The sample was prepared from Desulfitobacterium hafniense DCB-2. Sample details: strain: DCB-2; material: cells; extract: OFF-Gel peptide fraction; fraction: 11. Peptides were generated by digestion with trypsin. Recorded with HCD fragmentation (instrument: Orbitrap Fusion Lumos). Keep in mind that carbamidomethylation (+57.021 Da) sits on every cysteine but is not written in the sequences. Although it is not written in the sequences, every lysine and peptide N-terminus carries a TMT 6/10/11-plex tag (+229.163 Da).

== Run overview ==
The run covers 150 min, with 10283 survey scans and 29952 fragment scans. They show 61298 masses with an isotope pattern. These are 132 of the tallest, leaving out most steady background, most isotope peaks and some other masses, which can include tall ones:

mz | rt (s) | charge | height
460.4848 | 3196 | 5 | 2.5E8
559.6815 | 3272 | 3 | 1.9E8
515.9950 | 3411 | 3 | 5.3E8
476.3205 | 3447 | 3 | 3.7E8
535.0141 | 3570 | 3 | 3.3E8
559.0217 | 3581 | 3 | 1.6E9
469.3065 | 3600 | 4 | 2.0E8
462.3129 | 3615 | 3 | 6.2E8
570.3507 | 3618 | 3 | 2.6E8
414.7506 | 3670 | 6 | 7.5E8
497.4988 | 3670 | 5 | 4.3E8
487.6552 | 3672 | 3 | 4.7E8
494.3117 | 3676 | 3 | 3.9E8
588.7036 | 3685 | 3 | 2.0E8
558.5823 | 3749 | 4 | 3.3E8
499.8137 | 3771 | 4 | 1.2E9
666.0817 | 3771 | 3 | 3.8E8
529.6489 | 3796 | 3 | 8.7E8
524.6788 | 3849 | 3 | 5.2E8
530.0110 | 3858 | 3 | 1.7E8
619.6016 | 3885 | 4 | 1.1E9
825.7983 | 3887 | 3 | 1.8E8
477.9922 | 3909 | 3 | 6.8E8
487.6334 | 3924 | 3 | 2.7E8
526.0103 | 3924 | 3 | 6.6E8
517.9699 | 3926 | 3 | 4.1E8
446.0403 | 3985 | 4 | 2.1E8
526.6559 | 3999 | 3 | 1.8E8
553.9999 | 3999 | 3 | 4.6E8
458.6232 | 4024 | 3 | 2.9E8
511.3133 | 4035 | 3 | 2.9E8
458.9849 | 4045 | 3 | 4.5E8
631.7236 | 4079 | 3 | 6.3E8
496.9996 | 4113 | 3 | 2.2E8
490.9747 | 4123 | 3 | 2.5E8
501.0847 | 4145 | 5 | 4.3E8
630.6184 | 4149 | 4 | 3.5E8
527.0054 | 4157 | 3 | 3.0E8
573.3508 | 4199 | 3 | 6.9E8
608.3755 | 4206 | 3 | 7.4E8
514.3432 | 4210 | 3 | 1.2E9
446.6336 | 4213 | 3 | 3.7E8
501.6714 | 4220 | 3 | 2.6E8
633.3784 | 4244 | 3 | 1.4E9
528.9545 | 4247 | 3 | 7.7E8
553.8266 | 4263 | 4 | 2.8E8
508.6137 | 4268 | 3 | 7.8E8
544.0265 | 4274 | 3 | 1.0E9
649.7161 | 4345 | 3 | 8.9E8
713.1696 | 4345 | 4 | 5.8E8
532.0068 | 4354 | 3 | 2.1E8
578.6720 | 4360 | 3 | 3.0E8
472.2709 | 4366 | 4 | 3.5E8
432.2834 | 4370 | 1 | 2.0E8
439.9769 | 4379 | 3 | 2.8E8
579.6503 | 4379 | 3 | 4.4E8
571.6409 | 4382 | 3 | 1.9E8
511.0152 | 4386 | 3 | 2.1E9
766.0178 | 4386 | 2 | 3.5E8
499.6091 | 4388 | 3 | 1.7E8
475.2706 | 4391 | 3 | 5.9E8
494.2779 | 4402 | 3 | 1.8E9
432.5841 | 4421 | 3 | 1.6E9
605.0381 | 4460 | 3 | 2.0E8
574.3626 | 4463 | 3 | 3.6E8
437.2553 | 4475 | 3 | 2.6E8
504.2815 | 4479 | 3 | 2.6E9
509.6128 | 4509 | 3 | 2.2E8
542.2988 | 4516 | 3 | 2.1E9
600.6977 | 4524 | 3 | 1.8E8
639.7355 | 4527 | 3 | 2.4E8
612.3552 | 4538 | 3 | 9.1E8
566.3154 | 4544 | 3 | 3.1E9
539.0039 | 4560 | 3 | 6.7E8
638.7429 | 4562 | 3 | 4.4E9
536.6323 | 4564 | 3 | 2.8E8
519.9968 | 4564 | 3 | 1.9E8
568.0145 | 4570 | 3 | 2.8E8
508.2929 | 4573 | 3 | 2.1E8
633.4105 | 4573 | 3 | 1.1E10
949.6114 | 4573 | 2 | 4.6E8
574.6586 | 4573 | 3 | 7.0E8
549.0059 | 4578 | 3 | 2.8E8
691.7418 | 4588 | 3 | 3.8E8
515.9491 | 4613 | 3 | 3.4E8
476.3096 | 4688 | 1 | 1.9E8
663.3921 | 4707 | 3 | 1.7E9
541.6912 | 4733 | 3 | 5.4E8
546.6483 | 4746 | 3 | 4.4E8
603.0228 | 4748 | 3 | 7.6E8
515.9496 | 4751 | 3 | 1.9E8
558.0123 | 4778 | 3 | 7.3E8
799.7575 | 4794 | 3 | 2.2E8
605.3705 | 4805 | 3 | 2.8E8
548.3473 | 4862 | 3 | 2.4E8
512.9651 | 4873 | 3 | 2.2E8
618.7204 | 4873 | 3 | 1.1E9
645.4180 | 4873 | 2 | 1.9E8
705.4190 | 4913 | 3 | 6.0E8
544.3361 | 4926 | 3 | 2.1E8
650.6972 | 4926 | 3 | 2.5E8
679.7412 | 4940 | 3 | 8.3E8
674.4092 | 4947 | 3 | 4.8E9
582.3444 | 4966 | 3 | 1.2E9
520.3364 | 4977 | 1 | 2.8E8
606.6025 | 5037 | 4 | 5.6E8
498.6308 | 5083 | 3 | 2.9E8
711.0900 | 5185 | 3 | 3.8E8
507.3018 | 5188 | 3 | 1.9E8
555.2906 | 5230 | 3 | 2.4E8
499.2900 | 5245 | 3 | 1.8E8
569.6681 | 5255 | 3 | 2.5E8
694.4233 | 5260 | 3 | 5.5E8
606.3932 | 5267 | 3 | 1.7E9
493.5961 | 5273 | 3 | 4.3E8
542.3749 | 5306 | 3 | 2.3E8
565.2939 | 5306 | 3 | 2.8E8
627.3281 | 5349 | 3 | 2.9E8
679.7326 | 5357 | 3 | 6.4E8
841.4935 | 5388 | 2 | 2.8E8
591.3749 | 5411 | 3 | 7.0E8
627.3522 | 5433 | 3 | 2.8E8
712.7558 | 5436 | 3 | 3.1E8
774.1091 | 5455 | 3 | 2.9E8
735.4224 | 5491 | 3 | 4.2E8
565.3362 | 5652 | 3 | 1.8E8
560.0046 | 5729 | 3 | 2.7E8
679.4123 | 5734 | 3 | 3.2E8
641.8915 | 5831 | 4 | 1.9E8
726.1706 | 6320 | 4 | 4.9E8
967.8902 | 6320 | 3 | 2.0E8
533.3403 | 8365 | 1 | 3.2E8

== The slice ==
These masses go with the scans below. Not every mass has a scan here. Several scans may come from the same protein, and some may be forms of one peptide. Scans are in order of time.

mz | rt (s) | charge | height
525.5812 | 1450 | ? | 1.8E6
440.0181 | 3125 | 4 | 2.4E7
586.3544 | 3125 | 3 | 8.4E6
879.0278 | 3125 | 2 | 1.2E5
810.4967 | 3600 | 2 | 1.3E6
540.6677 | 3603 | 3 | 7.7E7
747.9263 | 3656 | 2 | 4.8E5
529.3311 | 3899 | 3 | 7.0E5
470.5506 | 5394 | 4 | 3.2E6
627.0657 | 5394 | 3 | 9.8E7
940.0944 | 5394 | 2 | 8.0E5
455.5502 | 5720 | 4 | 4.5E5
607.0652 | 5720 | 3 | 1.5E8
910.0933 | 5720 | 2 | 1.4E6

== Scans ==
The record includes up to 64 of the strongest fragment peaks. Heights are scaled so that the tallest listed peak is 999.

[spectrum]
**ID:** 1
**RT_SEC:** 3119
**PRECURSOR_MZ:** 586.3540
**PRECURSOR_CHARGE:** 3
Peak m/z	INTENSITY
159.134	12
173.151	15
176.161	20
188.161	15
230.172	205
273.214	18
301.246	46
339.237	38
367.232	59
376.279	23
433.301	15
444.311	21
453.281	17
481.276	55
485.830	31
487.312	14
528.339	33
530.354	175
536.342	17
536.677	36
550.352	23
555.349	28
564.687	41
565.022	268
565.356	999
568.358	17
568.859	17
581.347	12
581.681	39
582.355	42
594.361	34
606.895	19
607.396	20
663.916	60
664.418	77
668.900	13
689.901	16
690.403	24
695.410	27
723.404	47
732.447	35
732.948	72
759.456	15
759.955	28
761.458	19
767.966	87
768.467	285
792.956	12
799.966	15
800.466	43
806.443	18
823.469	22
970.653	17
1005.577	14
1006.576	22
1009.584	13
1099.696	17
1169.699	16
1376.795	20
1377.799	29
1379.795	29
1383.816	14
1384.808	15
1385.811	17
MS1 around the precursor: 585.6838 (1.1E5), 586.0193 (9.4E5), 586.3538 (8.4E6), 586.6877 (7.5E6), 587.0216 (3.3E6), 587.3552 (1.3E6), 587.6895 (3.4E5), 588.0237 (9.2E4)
Peak labels:
| m/z | ion |
|---|---|
| 565.022 | parent-CH4SO³⁺ |
| 230.172 | intact tag |
| 530.354 | y3 |
| 367.232 | b1 |
| 481.276 | b2 |
| 723.404 | b4 |
| 582.355 | y6²⁺ |
| 339.237 | a1 |
| 594.361 | b3 |
| 695.410 | a4 |
| 550.352 | y6-CH4SO²⁺ |
| 376.279 | y1 |
| 444.311 | y4²⁺ |
| 806.443 | b5-CH4SO |
| 453.281 | a2 |
| 970.653 | y5-CH4SO |
| 1099.696 | y6-CH4SO |
| 433.301 | y2 |
Top hit: HNIEM[+15.9949]KPGK
Conf.: very likely

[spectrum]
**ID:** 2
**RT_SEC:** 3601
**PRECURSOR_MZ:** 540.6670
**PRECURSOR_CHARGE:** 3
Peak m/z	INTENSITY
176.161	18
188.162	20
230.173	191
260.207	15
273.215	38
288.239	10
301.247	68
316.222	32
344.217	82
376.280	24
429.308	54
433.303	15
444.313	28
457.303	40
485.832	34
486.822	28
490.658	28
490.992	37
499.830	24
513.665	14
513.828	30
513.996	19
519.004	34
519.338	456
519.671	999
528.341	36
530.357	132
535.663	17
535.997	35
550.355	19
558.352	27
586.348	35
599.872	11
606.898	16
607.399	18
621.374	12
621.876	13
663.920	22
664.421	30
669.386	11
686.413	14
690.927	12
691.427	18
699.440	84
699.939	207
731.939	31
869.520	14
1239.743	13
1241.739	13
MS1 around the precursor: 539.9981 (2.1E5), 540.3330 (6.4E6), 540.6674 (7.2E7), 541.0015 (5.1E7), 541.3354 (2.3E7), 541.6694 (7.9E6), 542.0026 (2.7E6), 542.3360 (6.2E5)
Compared with scan 1, the neutral mass is about 137.06 Da lighter. Shared peaks include scan 1's y1, y2, y3 and y4²⁺. Shifted by that mass: scan 1's b2 to 344.217 (b1 here), b3 to 457.303 (b2 here), b4 to 586.348 (b3 here).
Peak labels:
| m/z | ion |
|---|---|
| 519.338 | parent-CH4SO³⁺ |
| 230.173 | intact tag |
| 530.357 | y3 |
| 344.217 | b1 |
| 429.308 | a2 |
| 457.303 | b2 |
| 586.348 | b3 |
| 316.222 | a1 |
| 444.313 | y4²⁺ |
| 558.352 | a3 |
| 376.280 | y1 |
| 433.303 | y2 |
| 669.386 | b4-CH4SO |
Top hit: NIEM[+15.9949]KPGK
Conf.: very likely

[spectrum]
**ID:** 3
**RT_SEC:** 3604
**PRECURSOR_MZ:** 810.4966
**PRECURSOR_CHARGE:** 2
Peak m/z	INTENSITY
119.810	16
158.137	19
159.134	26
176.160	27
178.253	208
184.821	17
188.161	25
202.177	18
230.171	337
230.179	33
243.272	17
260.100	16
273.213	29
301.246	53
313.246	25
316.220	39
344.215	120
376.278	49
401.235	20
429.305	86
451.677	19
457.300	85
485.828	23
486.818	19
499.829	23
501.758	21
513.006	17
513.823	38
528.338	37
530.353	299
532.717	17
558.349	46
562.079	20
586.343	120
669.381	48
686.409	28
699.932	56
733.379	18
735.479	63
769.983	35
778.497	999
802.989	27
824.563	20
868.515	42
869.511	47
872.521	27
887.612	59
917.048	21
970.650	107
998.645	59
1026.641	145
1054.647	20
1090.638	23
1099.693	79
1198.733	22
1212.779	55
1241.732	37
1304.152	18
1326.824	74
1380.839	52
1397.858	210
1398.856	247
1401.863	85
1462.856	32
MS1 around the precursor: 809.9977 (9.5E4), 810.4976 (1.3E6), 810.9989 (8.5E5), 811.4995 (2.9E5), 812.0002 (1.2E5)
The same neutral mass as scan 2, at another charge and at about the same time. Recurring here: that scan's b1, b2, b3, y1 and y3.
Peak labels:
| m/z | ion |
|---|---|
| 778.497 | parent-CH4SO²⁺ |
| 230.171 | intact tag |
| 530.353 | y3 |
| 1026.641 | b5-CH4SO |
| 344.215 | b1 |
| 586.343 | b3 |
| 970.650 | y5-CH4SO |
| 429.305 | a2 |
| 457.300 | b2 |
| 1099.693 | y6-CH4SO |
| 887.612 | y4 |
| 1212.779 | y7-CH4SO |
| 376.278 | y1 |
| 669.381 | b4-CH4SO |
| 558.349 | a3 |
| 316.220 | a1 |
| 1090.638 | b5 |
| 733.379 | b4 |
Top hit: NIEM[+15.9949]KPGK
Conf.: near certain

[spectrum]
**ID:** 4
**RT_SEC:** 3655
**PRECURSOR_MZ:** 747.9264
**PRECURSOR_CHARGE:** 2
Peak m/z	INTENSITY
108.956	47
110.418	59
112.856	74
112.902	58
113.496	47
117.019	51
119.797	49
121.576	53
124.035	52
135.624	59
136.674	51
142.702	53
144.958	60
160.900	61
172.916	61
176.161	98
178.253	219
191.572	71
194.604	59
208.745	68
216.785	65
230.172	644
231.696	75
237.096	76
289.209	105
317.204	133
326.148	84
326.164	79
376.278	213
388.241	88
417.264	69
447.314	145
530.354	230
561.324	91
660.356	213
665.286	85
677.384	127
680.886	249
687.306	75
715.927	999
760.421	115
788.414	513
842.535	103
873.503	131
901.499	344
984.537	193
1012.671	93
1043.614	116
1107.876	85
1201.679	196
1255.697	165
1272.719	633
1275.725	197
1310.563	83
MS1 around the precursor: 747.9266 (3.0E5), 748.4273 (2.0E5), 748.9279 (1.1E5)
Peak labels:
| m/z | ion |
|---|---|
| 715.927 | parent-CH4SO²⁺ |
| 230.172 | intact tag |
| 788.414 | b7 |
| 901.499 | b8 |
| 530.354 | y3-CH4SO |
| 660.356 | b6 |
| 376.278 | y1 |
| 984.537 | b9-CH4SO |
| 447.314 | y2 |
| 317.204 | b1 |
| 873.503 | a8 |
| 1043.614 | y9-CH4SO |
| 760.421 | a7 |
| 289.209 | a1 |
| 842.535 | y6-CH4SO |
| 388.241 | b2 |
| 417.264 | a3 |
Top hit: SAGGSAQLM[+15.9949]AK
Conf.: near certain

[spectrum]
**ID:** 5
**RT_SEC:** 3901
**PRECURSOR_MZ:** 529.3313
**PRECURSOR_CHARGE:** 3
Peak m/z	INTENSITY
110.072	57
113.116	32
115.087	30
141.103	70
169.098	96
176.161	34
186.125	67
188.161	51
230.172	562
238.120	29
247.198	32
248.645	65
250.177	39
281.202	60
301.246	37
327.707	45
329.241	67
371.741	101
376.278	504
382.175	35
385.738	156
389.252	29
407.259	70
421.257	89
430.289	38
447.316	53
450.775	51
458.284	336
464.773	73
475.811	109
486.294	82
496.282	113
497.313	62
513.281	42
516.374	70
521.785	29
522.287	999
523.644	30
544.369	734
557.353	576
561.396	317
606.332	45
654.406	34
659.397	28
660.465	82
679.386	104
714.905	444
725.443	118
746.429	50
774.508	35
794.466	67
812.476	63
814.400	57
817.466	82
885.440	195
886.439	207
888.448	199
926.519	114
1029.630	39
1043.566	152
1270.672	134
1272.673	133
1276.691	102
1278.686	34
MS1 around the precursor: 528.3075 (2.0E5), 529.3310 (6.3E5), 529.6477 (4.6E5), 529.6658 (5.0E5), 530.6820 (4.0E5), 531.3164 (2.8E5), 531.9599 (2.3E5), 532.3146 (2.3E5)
Peak labels: none made
Top hit: not identified

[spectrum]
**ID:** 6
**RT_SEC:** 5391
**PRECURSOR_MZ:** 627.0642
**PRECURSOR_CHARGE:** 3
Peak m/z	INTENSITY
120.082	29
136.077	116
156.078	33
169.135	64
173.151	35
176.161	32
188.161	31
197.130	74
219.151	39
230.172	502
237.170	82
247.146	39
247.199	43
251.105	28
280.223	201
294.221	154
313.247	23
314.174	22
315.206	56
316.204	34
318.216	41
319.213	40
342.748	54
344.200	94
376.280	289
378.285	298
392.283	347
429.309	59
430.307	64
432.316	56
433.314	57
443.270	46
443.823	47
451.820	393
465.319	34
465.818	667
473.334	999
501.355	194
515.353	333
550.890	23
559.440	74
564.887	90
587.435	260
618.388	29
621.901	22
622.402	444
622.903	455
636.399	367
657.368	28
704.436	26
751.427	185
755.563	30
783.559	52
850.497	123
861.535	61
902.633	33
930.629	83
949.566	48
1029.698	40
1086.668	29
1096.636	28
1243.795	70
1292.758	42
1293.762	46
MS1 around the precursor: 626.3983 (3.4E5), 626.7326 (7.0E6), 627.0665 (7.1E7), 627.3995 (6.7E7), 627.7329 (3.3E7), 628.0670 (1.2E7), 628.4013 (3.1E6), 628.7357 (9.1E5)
Peak labels:
| m/z | ion |
|---|---|
| 473.334 | y2 |
| 465.818 | b4²⁺ |
| 230.172 | intact tag |
| 622.903 | b7²⁺+i |
| 622.402 | b7²⁺ |
| 636.399 | y3 |
| 392.283 | b3²⁺ |
| 515.353 | b5²⁺ |
| 376.280 | y1 |
| 587.435 | b1 |
| 751.427 | y4 |
| 294.221 | b1²⁺ |
| 850.497 | y5 |
| 136.077 | Imm-Y |
| 344.200 | internal PVF |
| 564.887 | b6²⁺ |
| 930.629 | b4 |
| 237.170 | y2²⁺ |
| 197.130 | internal PV |
| 559.440 | a1 |
| 1243.795 | b7 |
| 169.135 | internal PV-CO |
| 342.748 | b2²⁺ |
| 783.559 | b3 |
| 949.566 | y6 |
| 1293.762 | y9+i |
| 443.270 | internal PVFV |
| 1292.758 | y9 |
| 1029.698 | b5 |
| 219.151 | internal VF-CO |
| 247.146 | internal VF |
| 902.633 | a4 |
| 755.563 | a3 |
| 120.082 | Imm-F |
| 618.388 | y3-H2O |
| 657.368 | internal PVFVVD |
| 1096.636 | y7 |
| 314.174 | internal VVD |
Top hit: KPVFVVDYPK
Conf.: near certain

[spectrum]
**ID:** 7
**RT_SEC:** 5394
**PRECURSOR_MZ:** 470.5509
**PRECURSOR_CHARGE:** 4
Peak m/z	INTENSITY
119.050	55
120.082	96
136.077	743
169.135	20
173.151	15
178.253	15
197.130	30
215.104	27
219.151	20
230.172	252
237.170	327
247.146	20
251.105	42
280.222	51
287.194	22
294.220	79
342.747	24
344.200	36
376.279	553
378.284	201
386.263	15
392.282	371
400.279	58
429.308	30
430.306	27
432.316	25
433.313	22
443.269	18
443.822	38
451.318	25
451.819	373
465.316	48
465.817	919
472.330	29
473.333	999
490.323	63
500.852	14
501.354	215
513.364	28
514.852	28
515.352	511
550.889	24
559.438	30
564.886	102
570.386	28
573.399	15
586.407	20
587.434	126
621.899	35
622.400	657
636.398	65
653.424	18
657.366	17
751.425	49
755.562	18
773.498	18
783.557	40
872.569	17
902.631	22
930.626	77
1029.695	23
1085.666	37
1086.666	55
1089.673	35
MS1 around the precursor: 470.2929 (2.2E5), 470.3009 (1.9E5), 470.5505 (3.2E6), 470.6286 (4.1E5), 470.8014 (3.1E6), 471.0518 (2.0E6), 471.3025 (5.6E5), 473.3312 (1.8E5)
Same neutral mass as scan 6, at another charge and at about the same time. Recurring here: scan 6's b5²⁺, b6²⁺, b7²⁺, y1, y2, y2²⁺, y3 and y4.
Peak labels:
| m/z | ion |
|---|---|
| 473.333 | y2 |
| 465.817 | b4²⁺ |
| 136.077 | Imm-Y |
| 622.400 | b7²⁺ |
| 376.279 | y1 |
| 515.352 | b5²⁺ |
| 392.282 | b3²⁺ |
| 237.170 | y2²⁺ |
| 230.172 | intact tag |
| 587.434 | b1 |
| 564.886 | b6²⁺ |
| 120.082 | Imm-F |
| 294.220 | b1²⁺ |
| 930.626 | b4 |
| 636.398 | y3 |
| 751.425 | y4 |
| 783.557 | b3 |
| 344.200 | internal PVF |
| 197.130 | internal PV |
| 559.438 | a1 |
| 215.104 | internal VD |
| 342.747 | b2²⁺ |
| 1029.695 | b5 |
| 902.631 | a4 |
| 219.151 | internal VF-CO |
| 169.135 | internal PV-CO |
| 247.146 | internal VF |
| 443.269 | internal PVFV |
| 755.562 | a3 |
| 657.366 | internal PVFVVD |
Top hit: KPVFVVDYPK
Conf.: near certain

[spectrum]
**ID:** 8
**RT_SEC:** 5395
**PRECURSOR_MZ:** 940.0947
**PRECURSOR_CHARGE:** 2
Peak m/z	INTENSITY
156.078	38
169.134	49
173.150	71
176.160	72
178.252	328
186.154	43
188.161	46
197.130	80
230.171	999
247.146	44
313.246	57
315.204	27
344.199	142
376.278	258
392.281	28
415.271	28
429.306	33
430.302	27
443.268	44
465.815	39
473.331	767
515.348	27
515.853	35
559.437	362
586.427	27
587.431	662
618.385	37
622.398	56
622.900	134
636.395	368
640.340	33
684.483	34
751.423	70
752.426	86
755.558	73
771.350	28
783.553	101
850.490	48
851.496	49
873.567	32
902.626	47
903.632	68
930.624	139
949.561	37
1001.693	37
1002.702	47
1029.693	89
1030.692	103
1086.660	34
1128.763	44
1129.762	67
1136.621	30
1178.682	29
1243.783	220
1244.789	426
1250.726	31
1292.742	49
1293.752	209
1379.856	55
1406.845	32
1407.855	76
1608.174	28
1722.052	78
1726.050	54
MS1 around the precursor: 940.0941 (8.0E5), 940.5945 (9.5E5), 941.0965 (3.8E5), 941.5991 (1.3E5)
The same neutral mass as scan 7, in a different charge state and at about the same time. Shared peaks include that scan's b4, b5, b5²⁺, b7²⁺, y1, y2, y3 and y4.
Peak labels:
| m/z | ion |
|---|---|
| 230.171 | intact tag |
| 473.331 | y2 |
| 587.431 | b1 |
| 636.395 | y3 |
| 559.437 | a1 |
| 376.278 | y1 |
| 1243.783 | b7 |
| 344.199 | internal PVF |
| 930.624 | b4 |
| 1030.692 | b5+i |
| 783.553 | b3 |
| 1029.693 | b5 |
| 197.130 | internal PV |
| 755.558 | a3 |
| 751.423 | y4 |
| 622.398 | b7²⁺ |
| 851.496 | y5+i |
| 1292.742 | y9 |
| 169.134 | internal PV-CO |
| 850.490 | y5 |
| 902.626 | a4 |
| 1002.702 | a5+i |
| 443.268 | internal PVFV |
| 247.146 | internal VF |
| 1128.763 | b6 |
| 1001.693 | a5 |
| 949.561 | y6 |
| 618.385 | y3-H2O |
| 684.483 | b2 |
| 1406.845 | b8 |
| 1178.682 | y8-NH3 |
| 515.348 | b5²⁺ |
Top hit: KPVFVVDYPK
Conf.: near certain

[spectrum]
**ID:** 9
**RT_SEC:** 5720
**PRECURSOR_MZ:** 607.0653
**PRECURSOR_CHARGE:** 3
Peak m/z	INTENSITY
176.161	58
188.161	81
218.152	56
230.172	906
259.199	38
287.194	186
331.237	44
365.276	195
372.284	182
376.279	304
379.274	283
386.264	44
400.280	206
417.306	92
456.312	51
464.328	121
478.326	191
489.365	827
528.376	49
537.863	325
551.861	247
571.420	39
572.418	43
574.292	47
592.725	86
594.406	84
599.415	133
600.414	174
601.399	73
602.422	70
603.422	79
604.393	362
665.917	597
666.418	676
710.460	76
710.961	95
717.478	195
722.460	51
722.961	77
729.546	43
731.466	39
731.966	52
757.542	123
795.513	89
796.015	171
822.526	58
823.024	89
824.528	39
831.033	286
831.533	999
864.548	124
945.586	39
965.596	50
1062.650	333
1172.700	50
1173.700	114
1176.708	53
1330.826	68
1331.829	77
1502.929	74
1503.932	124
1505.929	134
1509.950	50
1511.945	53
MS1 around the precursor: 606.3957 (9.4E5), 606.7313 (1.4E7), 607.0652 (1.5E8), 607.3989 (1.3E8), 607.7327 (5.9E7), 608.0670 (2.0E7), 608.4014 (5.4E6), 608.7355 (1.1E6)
Peak labels:
| m/z | ion |
|---|---|
| 230.172 | intact tag |
| 489.365 | y2 |
| 666.418 | b8²⁺+i |
| 665.917 | b8²⁺ |
| 604.393 | y3 |
| 1062.650 | y7 |
| 376.279 | y1 |
| 379.274 | b3²⁺ |
| 551.861 | b6²⁺ |
| 400.280 | b2 |
| 717.478 | y4 |
| 478.326 | b5²⁺ |
| 287.194 | b1 |
| 372.284 | a2 |
| 864.548 | y5 |
| 757.542 | b3 |
| 710.961 | y8²⁺+i |
| 722.961 | b9²⁺+i |
| 1331.829 | b8+i |
| 710.460 | y8²⁺ |
| 1330.826 | b8 |
| 722.460 | b9²⁺ |
| 965.596 | y6 |
| 574.292 | internal PTFID |
| 729.546 | a3 |
| 259.199 | a1 |
Top hit: GIKPTFIDLK
Conf.: near certain

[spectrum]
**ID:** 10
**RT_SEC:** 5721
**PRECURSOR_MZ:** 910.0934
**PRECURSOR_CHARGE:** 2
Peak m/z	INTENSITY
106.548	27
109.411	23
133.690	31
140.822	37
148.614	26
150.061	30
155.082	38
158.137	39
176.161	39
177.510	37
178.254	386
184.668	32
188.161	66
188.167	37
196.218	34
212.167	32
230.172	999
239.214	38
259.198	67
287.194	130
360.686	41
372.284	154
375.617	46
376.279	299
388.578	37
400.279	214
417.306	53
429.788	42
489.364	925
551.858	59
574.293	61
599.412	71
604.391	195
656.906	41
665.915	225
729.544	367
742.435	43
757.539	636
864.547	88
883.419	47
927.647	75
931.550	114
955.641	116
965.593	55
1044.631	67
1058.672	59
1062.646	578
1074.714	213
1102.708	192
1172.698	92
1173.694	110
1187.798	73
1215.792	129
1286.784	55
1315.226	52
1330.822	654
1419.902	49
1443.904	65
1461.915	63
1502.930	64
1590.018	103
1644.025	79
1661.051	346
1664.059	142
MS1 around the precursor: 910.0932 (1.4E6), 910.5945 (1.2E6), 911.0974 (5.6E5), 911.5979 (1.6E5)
Same neutral mass as scan 9, in a different charge state and at about the same time. Recurring here: scan 9's b8, b8²⁺, y1, y2, y3, y5, y6 and y7.
Peak labels:
| m/z | ion |
|---|---|
| 230.172 | intact tag |
| 489.364 | y2 |
| 1330.822 | b8 |
| 757.539 | b3 |
| 1062.646 | y7 |
| 729.544 | a3 |
| 376.279 | y1 |
| 665.915 | b8²⁺ |
| 400.279 | b2 |
| 1074.714 | a6 |
| 604.391 | y3 |
| 1102.708 | b6 |
| 372.284 | a2 |
| 287.194 | b1 |
| 1215.792 | b7 |
| 955.641 | b5 |
| 864.547 | y5 |
| 927.647 | a5 |
| 1187.798 | a7 |
| 259.198 | a1 |
| 1044.631 | y7-H2O |
| 1443.904 | b9 |
| 574.293 | internal PTFID |
| 551.858 | b6²⁺ |
| 965.593 | y6 |
| 1419.902 | y8 |
| 656.906 | b8-H2O²⁺ |
Top hit: GIKPTFIDLK
Conf.: near certain

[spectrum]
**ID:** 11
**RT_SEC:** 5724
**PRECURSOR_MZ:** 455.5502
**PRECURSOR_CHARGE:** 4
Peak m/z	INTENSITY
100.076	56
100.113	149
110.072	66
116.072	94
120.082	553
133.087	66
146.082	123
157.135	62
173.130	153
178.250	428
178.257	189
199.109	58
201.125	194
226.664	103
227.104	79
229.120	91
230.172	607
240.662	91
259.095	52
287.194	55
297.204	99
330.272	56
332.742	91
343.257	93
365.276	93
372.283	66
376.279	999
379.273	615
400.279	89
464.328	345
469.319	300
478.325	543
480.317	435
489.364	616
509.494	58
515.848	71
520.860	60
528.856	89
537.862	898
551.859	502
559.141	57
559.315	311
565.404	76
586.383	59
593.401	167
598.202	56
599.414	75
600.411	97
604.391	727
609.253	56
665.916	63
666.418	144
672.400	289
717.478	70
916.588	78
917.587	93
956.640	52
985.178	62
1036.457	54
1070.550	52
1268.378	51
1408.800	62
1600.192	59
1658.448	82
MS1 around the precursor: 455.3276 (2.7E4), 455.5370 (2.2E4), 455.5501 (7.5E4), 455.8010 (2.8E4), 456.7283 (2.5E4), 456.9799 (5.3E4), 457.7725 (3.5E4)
The same neutral mass as scan 10, in a different charge state and at about the same time. Shared peaks include that scan's b1, b2, b6²⁺, b8²⁺, y1, y2 and y3.
Peak labels:
| m/z | ion |
|---|---|
| 376.279 | y1 |
| 604.391 | y3 |
| 489.364 | y2 |
| 379.273 | b3²⁺ |
| 230.172 | intact tag |
| 120.082 | Imm-F |
| 478.325 | b5²⁺ |
| 551.859 | b6²⁺ |
| 469.319 | b5-H2O²⁺ |
| 201.125 | internal ID-CO |
| 229.120 | internal ID |
| 400.279 | b2 |
| 717.478 | y4 |
| 372.283 | a2 |
| 665.916 | b8²⁺ |
| 586.383 | y3-H2O |
| 199.109 | internal PT |
| 287.194 | b1 |
Top hit: GIKPTFIDLK
Conf.: near certain

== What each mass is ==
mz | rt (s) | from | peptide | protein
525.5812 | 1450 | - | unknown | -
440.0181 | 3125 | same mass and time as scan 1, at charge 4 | HNIEM[+15.9949]KPGK | rplB
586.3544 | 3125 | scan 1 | HNIEM[+15.9949]KPGK | rplB
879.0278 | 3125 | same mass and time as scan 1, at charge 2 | HNIEM[+15.9949]KPGK | rplB
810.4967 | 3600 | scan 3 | NIEM[+15.9949]KPGK | rplB
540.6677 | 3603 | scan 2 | NIEM[+15.9949]KPGK | rplB
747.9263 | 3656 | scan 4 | SAGGSAQLM[+15.9949]AK | rplB
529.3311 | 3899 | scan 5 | unknown | -
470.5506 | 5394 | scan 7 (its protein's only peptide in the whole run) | KPVFVVDYPK | asnS (rests on one peptide)
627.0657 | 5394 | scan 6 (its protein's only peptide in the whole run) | KPVFVVDYPK | asnS (rests on one peptide)
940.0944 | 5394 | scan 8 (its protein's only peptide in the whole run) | KPVFVVDYPK | asnS (rests on one peptide)
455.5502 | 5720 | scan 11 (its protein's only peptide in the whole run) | GIKPTFIDLK | DegT/DnrJ/EryC1/StrS aminotransferase (B8FZM3) (rests on one peptide)
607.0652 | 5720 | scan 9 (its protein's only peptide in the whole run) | GIKPTFIDLK | DegT/DnrJ/EryC1/StrS aminotransferase (B8FZM3) (rests on one peptide)
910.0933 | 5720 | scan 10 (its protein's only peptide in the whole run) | GIKPTFIDLK | DegT/DnrJ/EryC1/StrS aminotransferase (B8FZM3) (rests on one peptide)

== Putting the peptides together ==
- Scans 1, 2, 3 and 4: 3 peptides of Large ribosomal subunit protein uL2 (rplB, B8G1W9). These scans cover residues 142-150 and 157-167 of its 276 residues.